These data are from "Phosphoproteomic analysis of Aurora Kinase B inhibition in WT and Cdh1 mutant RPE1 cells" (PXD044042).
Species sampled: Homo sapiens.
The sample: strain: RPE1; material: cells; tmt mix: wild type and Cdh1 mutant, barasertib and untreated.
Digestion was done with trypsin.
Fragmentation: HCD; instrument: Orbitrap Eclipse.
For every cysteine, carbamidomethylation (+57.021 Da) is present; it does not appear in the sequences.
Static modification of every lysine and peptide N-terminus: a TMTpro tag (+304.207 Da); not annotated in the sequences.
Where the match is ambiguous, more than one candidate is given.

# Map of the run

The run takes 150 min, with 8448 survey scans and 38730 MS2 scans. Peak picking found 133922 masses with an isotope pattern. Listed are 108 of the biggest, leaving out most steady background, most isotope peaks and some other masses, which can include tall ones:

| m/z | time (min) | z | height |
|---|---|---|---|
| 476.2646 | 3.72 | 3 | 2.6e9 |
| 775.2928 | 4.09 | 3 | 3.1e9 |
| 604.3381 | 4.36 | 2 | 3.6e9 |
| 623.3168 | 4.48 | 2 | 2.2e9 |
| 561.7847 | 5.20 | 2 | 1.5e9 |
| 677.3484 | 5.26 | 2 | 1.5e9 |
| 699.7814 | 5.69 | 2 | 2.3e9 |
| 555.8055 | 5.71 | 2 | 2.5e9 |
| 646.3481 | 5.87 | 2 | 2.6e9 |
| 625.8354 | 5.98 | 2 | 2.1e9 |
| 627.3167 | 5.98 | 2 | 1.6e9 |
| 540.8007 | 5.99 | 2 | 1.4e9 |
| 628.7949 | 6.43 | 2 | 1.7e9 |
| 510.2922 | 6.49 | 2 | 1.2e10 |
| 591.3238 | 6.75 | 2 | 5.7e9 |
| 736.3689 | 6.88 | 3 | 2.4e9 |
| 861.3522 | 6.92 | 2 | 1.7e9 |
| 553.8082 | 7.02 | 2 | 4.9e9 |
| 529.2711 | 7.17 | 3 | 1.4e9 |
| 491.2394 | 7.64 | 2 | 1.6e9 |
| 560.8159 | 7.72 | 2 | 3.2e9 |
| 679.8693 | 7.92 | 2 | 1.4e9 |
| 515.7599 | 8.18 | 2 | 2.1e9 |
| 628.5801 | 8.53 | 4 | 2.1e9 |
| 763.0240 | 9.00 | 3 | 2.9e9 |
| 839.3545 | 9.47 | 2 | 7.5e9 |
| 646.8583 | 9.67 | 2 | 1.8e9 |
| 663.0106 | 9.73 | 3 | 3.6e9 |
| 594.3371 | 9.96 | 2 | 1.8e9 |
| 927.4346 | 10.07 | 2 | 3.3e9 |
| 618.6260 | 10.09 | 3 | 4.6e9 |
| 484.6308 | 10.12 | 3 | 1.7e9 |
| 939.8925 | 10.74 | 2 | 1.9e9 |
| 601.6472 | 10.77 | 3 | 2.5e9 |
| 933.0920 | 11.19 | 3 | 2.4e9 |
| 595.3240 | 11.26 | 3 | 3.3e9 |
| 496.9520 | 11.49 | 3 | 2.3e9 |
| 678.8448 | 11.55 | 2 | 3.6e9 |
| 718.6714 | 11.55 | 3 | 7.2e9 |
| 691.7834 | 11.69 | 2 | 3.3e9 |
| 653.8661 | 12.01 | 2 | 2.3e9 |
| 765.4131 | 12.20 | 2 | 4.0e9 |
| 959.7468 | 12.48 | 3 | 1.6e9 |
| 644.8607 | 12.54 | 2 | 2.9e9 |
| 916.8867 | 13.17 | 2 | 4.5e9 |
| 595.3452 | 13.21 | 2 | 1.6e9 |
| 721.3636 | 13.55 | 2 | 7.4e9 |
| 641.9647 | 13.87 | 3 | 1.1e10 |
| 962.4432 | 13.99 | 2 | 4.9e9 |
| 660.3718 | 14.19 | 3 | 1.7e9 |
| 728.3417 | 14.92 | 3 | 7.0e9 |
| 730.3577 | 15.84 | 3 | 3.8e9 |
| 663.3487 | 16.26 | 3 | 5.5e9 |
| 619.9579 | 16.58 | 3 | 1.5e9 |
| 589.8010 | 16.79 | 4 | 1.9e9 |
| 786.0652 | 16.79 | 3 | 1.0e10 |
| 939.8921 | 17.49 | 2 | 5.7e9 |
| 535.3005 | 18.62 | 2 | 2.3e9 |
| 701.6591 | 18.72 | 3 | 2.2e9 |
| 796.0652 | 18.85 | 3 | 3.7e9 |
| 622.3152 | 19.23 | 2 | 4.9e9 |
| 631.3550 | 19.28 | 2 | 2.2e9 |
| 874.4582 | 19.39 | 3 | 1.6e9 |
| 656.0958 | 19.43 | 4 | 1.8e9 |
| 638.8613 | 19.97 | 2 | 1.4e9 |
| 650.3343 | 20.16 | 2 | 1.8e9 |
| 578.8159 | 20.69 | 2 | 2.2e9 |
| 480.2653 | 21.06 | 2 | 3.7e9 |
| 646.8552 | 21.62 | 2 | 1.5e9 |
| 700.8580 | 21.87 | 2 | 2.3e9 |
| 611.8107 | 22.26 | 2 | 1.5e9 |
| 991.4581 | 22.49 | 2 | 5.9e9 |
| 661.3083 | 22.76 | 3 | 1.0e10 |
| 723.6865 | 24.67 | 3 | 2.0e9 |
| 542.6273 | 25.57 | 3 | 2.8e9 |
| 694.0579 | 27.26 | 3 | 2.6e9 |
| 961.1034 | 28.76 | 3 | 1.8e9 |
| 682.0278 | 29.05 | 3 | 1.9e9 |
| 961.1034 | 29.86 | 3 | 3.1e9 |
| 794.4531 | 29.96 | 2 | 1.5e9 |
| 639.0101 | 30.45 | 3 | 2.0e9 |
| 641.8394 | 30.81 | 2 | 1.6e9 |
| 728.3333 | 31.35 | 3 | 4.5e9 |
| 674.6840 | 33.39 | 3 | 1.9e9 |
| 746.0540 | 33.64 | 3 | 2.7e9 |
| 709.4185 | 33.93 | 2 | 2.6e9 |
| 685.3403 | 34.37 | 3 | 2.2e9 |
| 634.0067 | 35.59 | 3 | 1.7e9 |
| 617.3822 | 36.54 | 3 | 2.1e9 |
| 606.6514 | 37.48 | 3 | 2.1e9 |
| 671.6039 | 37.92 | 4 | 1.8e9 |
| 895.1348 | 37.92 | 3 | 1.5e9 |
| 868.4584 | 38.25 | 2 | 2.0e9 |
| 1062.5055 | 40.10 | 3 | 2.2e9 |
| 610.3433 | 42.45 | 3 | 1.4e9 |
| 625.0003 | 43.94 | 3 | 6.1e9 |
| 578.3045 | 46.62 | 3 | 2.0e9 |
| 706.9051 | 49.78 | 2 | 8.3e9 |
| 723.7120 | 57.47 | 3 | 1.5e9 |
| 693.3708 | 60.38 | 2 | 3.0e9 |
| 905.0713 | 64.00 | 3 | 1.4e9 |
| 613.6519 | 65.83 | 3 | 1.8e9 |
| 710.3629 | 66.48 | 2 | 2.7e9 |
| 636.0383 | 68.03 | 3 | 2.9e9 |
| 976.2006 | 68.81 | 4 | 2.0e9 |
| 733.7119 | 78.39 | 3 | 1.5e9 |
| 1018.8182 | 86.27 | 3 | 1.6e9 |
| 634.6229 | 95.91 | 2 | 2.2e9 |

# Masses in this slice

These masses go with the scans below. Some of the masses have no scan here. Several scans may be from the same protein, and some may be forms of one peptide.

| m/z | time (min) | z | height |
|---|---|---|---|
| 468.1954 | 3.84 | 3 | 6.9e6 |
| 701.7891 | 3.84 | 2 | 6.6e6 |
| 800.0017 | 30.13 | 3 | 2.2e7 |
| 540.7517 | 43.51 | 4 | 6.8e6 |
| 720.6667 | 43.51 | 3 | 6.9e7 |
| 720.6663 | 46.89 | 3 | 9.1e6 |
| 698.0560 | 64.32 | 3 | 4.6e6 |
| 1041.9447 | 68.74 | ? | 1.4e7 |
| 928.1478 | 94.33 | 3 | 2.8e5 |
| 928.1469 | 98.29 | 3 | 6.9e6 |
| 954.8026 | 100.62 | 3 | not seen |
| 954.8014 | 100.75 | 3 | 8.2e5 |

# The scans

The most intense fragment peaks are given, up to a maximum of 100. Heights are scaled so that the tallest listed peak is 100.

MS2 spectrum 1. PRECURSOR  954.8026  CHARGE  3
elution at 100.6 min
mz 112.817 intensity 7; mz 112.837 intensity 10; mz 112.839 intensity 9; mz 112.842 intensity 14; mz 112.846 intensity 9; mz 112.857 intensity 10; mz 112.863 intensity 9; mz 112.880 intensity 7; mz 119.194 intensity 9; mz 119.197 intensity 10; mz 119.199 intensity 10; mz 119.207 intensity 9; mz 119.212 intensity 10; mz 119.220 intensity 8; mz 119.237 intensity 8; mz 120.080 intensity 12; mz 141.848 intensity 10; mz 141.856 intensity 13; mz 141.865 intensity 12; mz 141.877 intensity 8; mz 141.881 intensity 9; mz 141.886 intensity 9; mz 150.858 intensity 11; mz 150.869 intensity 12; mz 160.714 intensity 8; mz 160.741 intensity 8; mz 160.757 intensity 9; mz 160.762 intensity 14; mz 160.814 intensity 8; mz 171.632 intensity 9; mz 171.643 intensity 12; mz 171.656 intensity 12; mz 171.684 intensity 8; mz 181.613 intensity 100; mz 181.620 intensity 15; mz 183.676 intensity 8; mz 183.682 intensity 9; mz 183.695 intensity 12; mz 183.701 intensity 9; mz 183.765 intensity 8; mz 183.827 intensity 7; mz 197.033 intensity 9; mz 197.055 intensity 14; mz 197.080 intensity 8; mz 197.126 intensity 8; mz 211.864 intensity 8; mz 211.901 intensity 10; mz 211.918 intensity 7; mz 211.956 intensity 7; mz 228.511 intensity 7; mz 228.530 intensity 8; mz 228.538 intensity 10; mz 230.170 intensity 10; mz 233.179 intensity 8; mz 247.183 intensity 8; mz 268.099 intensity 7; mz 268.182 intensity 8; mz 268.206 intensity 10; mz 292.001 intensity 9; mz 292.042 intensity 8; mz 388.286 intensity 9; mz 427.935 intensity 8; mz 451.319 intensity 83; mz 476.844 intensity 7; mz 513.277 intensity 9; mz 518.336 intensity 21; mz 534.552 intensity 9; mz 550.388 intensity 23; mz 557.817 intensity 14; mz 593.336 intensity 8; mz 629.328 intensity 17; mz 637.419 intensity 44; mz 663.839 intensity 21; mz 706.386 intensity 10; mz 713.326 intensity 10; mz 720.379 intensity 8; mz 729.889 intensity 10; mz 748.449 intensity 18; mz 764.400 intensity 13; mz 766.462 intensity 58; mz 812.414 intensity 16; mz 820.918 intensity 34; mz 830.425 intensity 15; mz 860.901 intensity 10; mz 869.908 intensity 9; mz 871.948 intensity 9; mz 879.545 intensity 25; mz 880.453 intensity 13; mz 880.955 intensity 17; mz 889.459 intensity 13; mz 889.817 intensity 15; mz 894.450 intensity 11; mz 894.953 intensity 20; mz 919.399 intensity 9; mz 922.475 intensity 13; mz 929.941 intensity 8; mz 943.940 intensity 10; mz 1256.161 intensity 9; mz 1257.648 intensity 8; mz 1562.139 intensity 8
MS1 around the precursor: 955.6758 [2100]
Proposed peptide: GRPGSGTS[Phospho]GVDSLS[Phospho]NFIESVK [30%]; GRPGSGTS[Phospho]GVDS[Phospho]LSNFIESVK [25%]; GRPGSGT[Phospho]SGVDSLS[Phospho]NFIESVK [10%]; GRPGS[Phospho]GTSGVDSLS[Phospho]NFIESVK [10%]
Positional isomers that this scan does not fully resolve.
Source protein: RNA-binding protein 12B (RBM12B, Q8IXT5), if the peptide is right
Peak assignments for the first candidate:
imm. F 120.08
y1 451.32
b2 518.34
y2 550.39
b11-H3PO4^2+ 629.33
y3 637.42
b12-NH3^2+ 713.33
y4-H2O 748.45
y4 766.46
b15-H3PO4^2+ 869.91
y5 879.55
b11-H3PO4 1257.65

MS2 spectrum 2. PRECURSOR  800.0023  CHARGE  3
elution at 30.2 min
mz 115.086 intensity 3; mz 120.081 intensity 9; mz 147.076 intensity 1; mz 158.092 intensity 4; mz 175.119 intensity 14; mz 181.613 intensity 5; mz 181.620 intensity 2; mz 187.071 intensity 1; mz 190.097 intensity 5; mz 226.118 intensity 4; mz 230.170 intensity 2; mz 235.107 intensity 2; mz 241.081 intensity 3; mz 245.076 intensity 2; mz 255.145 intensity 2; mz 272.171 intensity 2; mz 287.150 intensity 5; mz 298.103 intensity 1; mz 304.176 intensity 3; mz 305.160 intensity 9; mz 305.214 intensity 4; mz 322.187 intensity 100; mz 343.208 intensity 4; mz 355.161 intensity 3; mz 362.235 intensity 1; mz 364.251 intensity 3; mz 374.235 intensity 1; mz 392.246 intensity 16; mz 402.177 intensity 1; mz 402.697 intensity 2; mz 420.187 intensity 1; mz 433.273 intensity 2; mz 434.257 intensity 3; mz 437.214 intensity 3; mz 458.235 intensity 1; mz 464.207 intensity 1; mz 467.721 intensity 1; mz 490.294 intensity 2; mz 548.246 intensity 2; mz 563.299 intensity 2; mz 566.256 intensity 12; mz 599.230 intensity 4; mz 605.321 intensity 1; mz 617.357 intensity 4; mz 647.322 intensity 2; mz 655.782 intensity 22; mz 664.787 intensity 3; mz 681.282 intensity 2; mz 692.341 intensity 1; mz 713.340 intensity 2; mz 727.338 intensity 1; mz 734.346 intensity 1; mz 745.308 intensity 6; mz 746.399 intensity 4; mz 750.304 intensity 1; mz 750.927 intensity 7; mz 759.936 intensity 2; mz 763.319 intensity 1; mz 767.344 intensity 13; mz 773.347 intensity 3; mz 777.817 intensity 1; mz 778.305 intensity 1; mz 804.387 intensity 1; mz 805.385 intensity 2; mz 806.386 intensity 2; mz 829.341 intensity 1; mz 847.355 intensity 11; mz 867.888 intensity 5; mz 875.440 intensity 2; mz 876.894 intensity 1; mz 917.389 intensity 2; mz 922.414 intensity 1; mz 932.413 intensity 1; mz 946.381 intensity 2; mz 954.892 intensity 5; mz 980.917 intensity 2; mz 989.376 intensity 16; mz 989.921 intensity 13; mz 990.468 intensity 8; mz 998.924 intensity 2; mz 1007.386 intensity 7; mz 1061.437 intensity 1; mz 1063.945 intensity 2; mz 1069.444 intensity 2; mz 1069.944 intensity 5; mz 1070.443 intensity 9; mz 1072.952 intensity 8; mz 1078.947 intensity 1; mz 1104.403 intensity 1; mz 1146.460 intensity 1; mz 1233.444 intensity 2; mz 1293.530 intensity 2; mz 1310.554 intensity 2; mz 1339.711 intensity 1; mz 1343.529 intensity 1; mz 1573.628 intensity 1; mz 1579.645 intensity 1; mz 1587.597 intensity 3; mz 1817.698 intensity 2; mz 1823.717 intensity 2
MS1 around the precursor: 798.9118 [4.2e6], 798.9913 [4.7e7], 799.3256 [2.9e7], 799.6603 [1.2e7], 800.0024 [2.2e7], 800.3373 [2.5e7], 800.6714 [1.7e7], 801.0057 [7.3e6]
Proposed peptide: SPQEEDFRCPS[Phospho]DEDFR [99%]
Source protein: RNA-binding protein 12B (RBM12B, Q8IXT5)
Peak assignments:
imm. F 120.08
y1-NH3 158.09
y1 175.12
int PQ 226.12
int ED 245.08
y2-H2O 304.18
y2-NH3 305.16
intact tag 305.21
y2 322.19
int PQE 355.16
a1 364.25
b1 392.25
y3-NH3 420.19
y3 437.21
int FRC 464.21
y4-H2O 548.25
y4 566.26
int PQEED 599.23
b3 617.36
b8^2+ 647.32
y10-H3PO4^2+ 655.78
y5 681.28
b9^2+ 727.34
b4 746.40
y6-H3PO4 750.30
p-H3PO4^3+ 767.34
y12-H3PO4^2+ 777.82
y7-H3PO4 847.36
b12-H3PO4^2+ 867.89
b5 875.44
b13-H3PO4^2+ 932.41
y15-H3PO4^2+ 954.89
b14-H3PO4^2+ 989.92
b6 990.47
y8-H3PO4 1007.39
y10-H3PO4 1310.55

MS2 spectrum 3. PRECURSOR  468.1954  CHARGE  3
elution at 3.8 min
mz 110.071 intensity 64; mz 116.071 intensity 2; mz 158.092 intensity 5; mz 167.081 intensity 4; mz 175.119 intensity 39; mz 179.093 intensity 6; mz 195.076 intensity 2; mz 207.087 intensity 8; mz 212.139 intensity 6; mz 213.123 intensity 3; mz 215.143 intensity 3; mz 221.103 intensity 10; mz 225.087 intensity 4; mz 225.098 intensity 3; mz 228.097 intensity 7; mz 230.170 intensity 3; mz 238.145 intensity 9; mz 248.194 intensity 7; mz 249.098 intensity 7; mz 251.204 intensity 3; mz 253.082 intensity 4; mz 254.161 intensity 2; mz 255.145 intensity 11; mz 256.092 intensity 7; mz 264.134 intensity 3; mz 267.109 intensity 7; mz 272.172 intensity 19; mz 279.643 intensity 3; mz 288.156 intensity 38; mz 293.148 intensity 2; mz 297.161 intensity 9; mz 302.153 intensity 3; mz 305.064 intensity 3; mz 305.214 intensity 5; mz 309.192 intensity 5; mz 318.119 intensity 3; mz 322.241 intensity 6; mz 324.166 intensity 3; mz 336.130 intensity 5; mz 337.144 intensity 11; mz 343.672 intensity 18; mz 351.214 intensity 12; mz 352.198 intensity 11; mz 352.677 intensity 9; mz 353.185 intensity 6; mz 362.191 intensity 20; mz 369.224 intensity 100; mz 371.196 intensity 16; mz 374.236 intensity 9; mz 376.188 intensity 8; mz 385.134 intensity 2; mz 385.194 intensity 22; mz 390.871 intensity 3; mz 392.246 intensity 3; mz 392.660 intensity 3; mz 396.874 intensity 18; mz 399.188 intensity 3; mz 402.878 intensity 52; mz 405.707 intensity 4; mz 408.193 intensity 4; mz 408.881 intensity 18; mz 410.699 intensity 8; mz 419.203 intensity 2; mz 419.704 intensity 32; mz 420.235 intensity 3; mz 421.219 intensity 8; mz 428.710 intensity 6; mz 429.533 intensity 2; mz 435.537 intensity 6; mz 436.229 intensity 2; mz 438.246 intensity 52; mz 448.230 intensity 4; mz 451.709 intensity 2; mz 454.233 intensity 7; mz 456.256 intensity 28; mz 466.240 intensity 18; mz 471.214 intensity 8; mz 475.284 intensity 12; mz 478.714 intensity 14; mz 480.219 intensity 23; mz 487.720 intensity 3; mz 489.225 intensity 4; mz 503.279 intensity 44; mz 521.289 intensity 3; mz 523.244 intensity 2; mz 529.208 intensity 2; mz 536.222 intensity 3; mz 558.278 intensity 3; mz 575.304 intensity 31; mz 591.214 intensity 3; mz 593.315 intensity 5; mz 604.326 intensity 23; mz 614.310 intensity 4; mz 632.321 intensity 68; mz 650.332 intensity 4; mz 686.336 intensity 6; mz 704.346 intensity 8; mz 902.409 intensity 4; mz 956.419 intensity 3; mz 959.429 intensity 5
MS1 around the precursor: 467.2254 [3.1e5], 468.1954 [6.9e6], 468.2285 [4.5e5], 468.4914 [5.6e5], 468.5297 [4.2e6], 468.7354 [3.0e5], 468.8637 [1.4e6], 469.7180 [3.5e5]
Proposed peptide: S[Phospho]EEHS[Phospho]PPR [99%]
Source protein: RNA-binding protein 12B (RBM12B, Q8IXT5)
Peak assignments:
imm. H 110.07
y1-NH3 158.09
y1 175.12
y5^3+ 225.10
int EH-H2O 249.10
y2-H2O 254.16
y2-NH3 255.15
int EH 267.11
y2 272.17
y5-H3PO4^2+ 288.16
int HS[Phospho] 305.06
intact tag 305.21
y5^2+ 337.14
y3-H2O 351.21
y3-NH3 352.20
y6-H3PO4^2+ 352.68
y3 369.22
b4-H3PO4^2+ 385.19
y6-H2O^2+ 392.66
p-H3PO4^3+ 435.54
y4-H3PO4 438.25
b2-H3PO4 503.28
y4 536.22
y5-H3PO4 575.30
b3-H3PO4 632.32
y6-H3PO4 704.35

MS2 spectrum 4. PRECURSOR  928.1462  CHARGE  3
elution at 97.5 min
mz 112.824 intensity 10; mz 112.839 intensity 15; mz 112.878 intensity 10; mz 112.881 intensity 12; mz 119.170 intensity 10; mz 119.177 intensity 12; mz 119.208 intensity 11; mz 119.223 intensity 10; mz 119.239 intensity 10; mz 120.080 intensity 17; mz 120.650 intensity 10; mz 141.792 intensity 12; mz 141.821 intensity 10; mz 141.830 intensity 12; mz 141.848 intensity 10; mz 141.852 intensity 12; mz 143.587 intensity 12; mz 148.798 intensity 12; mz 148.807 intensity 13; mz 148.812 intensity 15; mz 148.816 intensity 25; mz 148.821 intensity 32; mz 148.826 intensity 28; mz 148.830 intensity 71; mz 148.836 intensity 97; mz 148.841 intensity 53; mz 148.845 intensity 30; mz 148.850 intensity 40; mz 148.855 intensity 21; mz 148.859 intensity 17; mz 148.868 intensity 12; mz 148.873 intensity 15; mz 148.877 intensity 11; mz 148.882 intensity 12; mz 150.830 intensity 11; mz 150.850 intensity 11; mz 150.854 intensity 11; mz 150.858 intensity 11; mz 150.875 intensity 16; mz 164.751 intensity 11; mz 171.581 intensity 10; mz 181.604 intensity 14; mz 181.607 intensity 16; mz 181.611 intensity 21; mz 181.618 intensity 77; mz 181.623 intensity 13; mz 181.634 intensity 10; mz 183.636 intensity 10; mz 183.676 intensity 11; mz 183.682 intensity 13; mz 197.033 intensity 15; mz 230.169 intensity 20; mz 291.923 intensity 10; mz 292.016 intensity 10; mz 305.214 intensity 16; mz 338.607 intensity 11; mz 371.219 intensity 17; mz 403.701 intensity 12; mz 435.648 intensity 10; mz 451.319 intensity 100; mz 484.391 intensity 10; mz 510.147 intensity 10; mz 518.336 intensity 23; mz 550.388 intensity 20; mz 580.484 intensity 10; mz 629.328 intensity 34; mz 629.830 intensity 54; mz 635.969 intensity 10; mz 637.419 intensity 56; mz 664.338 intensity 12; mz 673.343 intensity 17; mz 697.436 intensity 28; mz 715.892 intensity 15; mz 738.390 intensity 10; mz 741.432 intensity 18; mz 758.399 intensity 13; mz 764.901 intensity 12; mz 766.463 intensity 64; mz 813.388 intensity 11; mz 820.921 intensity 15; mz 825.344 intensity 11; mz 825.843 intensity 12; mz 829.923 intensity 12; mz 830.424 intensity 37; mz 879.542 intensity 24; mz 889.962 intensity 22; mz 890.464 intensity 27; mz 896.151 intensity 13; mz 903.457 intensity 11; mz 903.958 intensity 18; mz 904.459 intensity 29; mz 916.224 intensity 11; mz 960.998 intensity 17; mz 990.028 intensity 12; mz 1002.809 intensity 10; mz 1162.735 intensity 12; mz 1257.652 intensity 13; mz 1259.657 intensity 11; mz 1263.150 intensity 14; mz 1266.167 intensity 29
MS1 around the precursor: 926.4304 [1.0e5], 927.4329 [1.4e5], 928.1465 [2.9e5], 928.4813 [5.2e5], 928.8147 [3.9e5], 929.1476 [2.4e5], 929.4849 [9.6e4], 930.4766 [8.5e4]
Proposed peptide: GRPGS[Phospho]GTSGVDSLSNFIESVK [65%]; GRPGSGTS[Phospho]GVDSLSNFIESVK [15%]
Positional isomers that this scan does not fully resolve.
Source protein: RNA-binding protein 12B (RBM12B, Q8IXT5), if the peptide is right
Peak assignments for the first candidate:
imm. F 120.08
intact tag 305.21
b5-H3PO4^2+ 371.22
y1 451.32
b2 518.34
y2 550.39
b11-H3PO4^2+ 629.33
y3 637.42
b5-H3PO4 741.43
y4 766.46
b15-H3PO4^2+ 829.92
y5 879.54
b16-H3PO4^2+ 903.46
b16-H3PO4^2+ 13C 903.96
b16-H3PO4^2+ 13C2 904.46
b11-H3PO4 1257.65

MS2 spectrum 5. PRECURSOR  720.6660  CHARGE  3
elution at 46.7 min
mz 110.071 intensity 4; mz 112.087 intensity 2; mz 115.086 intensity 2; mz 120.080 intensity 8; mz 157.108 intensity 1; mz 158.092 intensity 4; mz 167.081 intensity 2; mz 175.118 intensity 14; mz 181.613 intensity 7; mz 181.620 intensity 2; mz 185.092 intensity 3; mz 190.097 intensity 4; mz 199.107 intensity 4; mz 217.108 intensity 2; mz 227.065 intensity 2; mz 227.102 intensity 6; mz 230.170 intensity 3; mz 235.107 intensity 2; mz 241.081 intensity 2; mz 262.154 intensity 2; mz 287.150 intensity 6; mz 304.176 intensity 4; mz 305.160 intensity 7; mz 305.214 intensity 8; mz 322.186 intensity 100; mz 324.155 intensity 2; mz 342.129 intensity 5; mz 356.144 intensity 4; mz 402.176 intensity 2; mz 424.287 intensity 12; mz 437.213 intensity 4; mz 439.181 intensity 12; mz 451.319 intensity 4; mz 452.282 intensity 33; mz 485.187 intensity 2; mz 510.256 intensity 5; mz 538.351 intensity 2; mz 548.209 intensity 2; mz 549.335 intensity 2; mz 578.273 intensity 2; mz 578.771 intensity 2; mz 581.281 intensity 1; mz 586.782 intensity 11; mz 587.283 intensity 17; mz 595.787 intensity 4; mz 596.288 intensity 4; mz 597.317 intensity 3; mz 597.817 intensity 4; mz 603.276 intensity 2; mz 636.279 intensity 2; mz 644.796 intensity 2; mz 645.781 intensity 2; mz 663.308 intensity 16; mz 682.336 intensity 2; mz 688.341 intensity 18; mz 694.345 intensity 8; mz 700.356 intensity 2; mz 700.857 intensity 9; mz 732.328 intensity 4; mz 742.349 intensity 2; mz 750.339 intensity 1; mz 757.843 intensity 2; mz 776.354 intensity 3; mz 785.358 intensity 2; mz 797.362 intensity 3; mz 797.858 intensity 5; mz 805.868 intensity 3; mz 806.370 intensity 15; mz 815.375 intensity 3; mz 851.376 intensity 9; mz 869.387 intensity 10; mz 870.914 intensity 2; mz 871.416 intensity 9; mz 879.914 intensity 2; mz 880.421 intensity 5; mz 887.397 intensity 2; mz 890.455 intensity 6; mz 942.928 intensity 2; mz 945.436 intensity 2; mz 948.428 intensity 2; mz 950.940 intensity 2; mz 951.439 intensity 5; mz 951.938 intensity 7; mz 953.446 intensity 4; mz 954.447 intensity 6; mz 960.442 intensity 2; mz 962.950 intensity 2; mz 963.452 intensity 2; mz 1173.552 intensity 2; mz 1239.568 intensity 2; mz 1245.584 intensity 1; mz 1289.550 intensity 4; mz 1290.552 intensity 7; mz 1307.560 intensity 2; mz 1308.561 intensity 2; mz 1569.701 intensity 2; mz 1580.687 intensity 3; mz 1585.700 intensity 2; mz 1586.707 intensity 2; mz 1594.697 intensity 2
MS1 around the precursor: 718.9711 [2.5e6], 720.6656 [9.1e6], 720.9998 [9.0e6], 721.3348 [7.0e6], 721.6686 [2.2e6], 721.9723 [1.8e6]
Proposed peptide: FPPEDFRHS[Phospho]PEDFR [99%]
Source protein: RNA-binding protein 12B (RBM12B, Q8IXT5)
Peak assignments:
imm. H 110.07
imm. R-NH3 112.09
imm. F 120.08
y1-H2O 157.11
y1-NH3 158.09
y1 175.12
int PE-CO 199.11
int PE 227.10
y2-H2O 304.18
y2-NH3 305.16
intact tag 305.21
y2 322.19
int PPE 324.16
int PED 342.13
a1 424.29
y3 437.21
int PPED 439.18
b1 452.28
b2 549.34
y9-H3PO4^2+ 586.78
b7^2+ 597.32
y5 663.31
b9-H3PO4^2+ 700.36
y6-H3PO4 732.33
int PPEDFR 742.35
y13-H3PO4^2+ 805.87
y7-H3PO4 869.39
b12-H3PO4^2+ 870.91
b5 890.46

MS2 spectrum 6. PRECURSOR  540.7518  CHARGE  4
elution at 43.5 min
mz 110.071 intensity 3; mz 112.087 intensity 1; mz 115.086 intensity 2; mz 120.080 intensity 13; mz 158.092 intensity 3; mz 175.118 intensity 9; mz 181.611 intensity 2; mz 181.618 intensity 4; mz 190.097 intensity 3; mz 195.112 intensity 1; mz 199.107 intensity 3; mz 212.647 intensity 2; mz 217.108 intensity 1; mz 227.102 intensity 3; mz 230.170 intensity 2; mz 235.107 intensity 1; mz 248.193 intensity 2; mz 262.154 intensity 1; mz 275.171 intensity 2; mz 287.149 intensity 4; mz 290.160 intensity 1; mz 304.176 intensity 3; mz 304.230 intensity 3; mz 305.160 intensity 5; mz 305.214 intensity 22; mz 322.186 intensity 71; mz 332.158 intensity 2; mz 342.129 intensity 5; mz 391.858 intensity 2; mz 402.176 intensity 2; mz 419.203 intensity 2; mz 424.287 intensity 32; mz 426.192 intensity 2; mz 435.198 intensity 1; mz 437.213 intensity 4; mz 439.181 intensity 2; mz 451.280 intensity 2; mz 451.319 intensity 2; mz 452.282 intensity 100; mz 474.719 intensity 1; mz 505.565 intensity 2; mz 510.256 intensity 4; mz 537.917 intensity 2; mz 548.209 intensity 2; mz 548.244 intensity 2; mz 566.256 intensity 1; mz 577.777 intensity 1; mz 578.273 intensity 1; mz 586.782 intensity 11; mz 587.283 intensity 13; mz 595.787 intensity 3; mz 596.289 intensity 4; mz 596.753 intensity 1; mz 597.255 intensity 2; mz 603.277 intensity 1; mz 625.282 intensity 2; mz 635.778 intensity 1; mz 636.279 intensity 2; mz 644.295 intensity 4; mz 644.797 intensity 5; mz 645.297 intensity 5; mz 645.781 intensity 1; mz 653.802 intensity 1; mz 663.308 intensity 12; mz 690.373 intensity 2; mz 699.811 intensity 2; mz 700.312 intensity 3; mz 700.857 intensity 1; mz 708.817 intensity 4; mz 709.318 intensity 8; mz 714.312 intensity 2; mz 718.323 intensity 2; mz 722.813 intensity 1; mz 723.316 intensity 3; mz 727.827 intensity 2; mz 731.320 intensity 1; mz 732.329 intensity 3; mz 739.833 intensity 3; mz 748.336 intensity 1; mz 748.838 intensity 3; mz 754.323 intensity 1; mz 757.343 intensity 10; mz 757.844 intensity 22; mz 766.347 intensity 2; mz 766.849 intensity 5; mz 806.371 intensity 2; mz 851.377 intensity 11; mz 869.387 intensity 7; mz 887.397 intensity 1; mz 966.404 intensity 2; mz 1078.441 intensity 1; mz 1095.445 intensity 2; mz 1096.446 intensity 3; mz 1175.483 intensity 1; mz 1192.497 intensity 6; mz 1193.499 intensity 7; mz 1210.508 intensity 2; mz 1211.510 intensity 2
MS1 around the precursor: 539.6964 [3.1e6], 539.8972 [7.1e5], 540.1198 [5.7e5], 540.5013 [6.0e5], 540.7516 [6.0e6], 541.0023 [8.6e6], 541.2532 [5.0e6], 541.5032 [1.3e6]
The same neutral mass as scan 5, at another charge, but 3 min earlier. Recurring here: that scan's b1, y1, y2, y3 and y5.
Proposed peptide: FPPEDFRHS[Phospho]PEDFR [99%]
Source protein: RNA-binding protein 12B (RBM12B, Q8IXT5)
Peak assignments:
imm. H 110.07
imm. R-NH3 112.09
imm. F 120.08
y1-NH3 158.09
y1 175.12
int PP 195.11
int PE-CO 199.11
int PE 227.10
y2-H2O 304.18
y2-NH3 305.16
intact tag 305.21
y2 322.19
y5^2+ 332.16
int PED 342.13
y3-H2O 419.20
a1 424.29
y7-H3PO4^2+ 435.20
y3 437.21
int PPED 439.18
b1 452.28
y4-H2O 548.24
y4 566.26
y9-H3PO4^2+ 586.78
y9-H3PO4^2+ 13C 587.28
y10-H3PO4^2+ 644.30
y10-H3PO4^2+ 13C 644.80
y5-H2O 645.30
y5 663.31
y11-H3PO4^2+ 708.82
y6-H3PO4 732.33
y12-H3PO4^2+ 757.34
y7-H3PO4 869.39

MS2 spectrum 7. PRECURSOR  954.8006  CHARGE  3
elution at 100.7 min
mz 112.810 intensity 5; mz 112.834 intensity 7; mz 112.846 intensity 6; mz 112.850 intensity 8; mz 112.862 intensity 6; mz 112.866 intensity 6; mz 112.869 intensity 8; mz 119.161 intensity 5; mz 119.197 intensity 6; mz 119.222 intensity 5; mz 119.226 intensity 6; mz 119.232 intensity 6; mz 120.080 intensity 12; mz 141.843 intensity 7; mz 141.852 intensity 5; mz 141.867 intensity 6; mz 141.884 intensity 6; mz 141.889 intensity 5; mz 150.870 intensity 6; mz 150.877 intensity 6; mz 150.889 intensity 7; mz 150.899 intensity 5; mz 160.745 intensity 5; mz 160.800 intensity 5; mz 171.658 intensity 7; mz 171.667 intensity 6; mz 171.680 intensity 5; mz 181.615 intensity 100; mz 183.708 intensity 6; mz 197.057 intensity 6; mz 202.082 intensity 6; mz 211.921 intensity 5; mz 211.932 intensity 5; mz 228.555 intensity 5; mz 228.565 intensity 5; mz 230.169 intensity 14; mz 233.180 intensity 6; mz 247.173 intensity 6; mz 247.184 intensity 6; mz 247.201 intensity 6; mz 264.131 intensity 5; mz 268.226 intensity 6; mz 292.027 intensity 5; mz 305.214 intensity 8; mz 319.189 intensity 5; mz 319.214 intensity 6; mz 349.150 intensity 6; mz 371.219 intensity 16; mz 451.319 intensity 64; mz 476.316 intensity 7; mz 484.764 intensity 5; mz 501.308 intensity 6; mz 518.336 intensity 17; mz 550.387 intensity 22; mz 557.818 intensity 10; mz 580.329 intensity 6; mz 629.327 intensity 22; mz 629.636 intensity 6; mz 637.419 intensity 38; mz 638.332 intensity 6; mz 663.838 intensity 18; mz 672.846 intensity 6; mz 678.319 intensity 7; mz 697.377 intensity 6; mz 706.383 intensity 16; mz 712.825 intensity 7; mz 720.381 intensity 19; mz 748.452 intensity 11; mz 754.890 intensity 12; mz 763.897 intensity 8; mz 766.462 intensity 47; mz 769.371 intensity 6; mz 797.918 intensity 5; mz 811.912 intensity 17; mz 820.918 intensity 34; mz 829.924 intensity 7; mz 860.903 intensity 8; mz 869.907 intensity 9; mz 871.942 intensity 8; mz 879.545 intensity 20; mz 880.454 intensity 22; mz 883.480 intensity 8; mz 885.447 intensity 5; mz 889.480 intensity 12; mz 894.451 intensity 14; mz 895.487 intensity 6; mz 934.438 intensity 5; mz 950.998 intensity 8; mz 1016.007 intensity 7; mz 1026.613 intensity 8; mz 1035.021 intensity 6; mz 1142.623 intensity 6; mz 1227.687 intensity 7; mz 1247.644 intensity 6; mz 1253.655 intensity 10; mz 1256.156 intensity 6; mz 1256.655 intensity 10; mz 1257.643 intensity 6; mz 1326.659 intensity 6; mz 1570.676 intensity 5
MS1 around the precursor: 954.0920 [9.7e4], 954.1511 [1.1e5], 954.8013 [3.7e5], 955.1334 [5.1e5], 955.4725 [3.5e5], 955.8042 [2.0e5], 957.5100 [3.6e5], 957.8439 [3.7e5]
Proposed peptide: GRPGS[Phospho]GTSGVDS[Phospho]LSNFIESVK [85%]; GRPGSGTS[Phospho]GVDS[Phospho]LSNFIESVK [10%]
Positional isomers that this scan does not fully resolve.
Source protein: RNA-binding protein 12B (RBM12B, Q8IXT5)
Peak assignments for the first candidate:
imm. F 120.08
intact tag 305.21
y3^2+ 319.21
int SNF 349.15
b5-H3PO4^2+ 371.22
y1 451.32
b2-NH3 501.31
b2 518.34
y2 550.39
b11-H3PO4^2+ 629.33
y3 637.42
b11^2+ 678.32
b12-H3PO4^2+ 712.83
y4-H2O 748.45
y4 766.46
b13-H3PO4^2+ 769.37
b15-H3PO4^2+ 869.91
y5 879.55
y6 1026.61
b10-H3PO4 1142.62
y8 1227.69
b11-H3PO4 1257.64

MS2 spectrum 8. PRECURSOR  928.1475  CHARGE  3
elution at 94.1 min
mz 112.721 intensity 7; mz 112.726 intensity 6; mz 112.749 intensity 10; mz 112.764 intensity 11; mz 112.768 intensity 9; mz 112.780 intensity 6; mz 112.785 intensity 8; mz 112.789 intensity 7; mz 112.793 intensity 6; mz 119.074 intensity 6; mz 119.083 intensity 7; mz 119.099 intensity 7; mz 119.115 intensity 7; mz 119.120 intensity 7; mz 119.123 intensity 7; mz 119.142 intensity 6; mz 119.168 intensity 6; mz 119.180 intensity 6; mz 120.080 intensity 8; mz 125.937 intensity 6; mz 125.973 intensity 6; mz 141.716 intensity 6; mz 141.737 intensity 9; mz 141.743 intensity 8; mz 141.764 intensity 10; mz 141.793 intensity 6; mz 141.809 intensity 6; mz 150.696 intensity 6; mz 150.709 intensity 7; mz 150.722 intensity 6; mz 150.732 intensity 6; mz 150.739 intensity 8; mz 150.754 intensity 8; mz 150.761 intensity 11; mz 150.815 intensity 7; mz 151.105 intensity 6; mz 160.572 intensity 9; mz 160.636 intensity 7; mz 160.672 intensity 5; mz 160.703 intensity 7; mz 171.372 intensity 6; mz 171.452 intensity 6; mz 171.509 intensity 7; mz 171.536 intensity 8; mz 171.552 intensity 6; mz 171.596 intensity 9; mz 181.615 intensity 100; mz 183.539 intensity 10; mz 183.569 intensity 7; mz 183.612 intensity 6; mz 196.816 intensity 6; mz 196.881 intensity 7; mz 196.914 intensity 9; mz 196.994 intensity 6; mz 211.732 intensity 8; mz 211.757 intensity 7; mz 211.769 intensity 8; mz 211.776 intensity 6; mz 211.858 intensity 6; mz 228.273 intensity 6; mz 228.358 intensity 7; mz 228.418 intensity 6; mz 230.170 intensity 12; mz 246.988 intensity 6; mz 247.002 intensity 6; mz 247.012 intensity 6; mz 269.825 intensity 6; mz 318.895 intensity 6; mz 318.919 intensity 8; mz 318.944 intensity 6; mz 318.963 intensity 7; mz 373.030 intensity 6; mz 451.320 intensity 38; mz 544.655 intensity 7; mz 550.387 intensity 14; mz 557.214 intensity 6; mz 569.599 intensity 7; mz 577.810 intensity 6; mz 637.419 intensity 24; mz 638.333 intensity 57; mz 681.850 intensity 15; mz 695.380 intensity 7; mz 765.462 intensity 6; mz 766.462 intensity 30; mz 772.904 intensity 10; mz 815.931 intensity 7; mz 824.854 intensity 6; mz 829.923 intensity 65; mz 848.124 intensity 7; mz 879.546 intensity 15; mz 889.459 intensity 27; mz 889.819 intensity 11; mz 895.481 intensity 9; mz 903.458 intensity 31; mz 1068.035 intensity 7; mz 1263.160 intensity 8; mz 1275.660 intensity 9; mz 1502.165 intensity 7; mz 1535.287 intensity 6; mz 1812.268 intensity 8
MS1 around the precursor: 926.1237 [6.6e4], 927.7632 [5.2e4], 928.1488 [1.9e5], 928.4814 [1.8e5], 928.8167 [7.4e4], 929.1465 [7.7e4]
Compared with scan 7, the neutral mass is about 79.96 Da lighter. Shared peaks include that scan's y1, y2, y3, y4 and y5. Shifted by that mass, divided by the ion's charge: that scan's b11^2+ to 638.33.
Proposed peptide: GRPGSGTSGVDSLS[Phospho]NFIESVK [90%]
Source protein: RNA-binding protein 12B (RBM12B, Q8IXT5)
Peak assignments:
imm. F 120.08
y1 451.32
y2 550.39
y3 637.42
b11^2+ 638.33
b12^2+ 681.85
y4 766.46
b14-H3PO4^2+ 772.90
b15-H3PO4^2+ 829.92
y5 879.55
p-H3PO4^3+ 895.48
b16-H3PO4^2+ 903.46
b19-H3PO4^2+ 1068.04
b11 1275.66

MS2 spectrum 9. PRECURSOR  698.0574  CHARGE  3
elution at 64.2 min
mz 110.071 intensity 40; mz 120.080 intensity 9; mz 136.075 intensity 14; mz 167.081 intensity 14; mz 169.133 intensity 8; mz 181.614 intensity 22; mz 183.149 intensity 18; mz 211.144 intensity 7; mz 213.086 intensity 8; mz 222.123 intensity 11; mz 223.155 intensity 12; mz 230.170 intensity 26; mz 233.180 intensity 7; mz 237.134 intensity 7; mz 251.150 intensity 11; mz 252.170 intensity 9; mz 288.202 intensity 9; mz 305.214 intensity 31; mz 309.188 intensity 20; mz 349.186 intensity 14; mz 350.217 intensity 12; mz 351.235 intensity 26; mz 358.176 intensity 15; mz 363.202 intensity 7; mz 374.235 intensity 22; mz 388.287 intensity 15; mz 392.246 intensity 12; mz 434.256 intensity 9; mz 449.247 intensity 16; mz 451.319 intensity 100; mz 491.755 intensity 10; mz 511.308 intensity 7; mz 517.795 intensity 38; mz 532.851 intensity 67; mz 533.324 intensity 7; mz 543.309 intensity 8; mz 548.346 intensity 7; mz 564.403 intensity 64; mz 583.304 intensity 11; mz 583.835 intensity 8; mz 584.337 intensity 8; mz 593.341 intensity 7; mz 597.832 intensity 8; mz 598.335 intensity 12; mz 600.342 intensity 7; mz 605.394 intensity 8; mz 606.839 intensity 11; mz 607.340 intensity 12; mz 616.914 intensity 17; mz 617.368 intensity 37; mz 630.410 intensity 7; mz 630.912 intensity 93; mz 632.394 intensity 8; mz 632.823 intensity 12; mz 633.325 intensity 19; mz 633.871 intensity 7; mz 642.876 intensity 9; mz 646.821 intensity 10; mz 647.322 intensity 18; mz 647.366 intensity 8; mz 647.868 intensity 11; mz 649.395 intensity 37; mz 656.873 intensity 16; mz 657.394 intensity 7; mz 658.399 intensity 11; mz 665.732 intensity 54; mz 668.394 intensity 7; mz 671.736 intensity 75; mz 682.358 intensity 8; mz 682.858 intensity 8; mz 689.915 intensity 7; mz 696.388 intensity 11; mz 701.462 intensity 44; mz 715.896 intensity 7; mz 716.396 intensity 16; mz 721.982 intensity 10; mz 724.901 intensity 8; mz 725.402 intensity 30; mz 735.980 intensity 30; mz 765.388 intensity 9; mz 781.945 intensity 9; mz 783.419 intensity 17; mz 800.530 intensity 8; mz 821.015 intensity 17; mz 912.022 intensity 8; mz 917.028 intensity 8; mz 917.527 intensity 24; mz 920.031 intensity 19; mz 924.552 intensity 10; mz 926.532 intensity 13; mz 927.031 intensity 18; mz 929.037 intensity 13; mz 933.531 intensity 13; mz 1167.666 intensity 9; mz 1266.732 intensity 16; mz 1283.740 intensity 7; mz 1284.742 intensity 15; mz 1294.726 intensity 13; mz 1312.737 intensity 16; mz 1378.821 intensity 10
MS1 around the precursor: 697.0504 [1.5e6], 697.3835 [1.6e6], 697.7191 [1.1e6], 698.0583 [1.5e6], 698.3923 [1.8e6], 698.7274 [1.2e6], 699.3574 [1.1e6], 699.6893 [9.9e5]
Proposed peptide: SRS[Phospho]PLGFYVHLK [99%]
Source protein: RNA-binding protein 12B (RBM12B, Q8IXT5)
Peak assignments:
imm. H 110.07
imm. F 120.08
imm. Y 136.08
intact tag 305.21
b3-H3PO4^2+ 309.19
int VHL 350.22
y3^2+ 351.24
b3^2+ 358.18
b1 392.25
y1 451.32
b6^2+ 491.76
b2 548.35
y2 564.40
b8-H3PO4^2+ 597.83
b8-H3PO4^2+ 13C 598.34
b3-H3PO4 617.37
b8^2+ 646.82
b9-H3PO4^2+ 647.37
b9-H3PO4^2+ 13C 647.87
y3 701.46
b10-H3PO4^2+ 715.90
y4 800.53

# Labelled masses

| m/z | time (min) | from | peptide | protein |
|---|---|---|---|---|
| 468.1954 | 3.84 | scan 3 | S[Phospho]EEHS[Phospho]PPR | RBM12B |
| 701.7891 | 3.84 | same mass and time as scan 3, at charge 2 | S[Phospho]EEHS[Phospho]PPR | RBM12B |
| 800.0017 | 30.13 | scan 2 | SPQEEDFRCPS[Phospho]DEDFR | RBM12B |
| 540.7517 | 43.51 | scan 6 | FPPEDFRHS[Phospho]PEDFR | RBM12B |
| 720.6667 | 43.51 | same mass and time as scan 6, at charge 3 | FPPEDFRHS[Phospho]PEDFR | RBM12B |
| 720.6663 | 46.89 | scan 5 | FPPEDFRHS[Phospho]PEDFR | RBM12B |
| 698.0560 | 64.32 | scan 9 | SRS[Phospho]PLGFYVHLK | RBM12B |
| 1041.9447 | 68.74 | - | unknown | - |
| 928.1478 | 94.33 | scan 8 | GRPGSGTSGVDSLS[Phospho]NFIESVK | RBM12B |
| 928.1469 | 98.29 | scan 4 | GRPGS[Phospho]GTSGVDSLSNFIESVK (uncertain) | RBM12B, if the peptide is right |
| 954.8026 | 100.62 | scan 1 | GRPGSGTS[Phospho]GVDSLS[Phospho]NFIESVK (only a guess) | RBM12B, if the peptide is right |
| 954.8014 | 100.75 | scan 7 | GRPGS[Phospho]GTSGVDS[Phospho]LSNFIESVK (site uncertain) | RBM12B |

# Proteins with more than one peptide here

- Scans 2, 3, 5, 6, 7, 8 and 9: 5 peptides of RNA-binding protein 12B (RBM12B, Q8IXT5). These scans cover residues 94-114, 250-257, 278-289, 567-580 and 829-844 of its 1001 residues. Scans 1 and 4 may belong here too.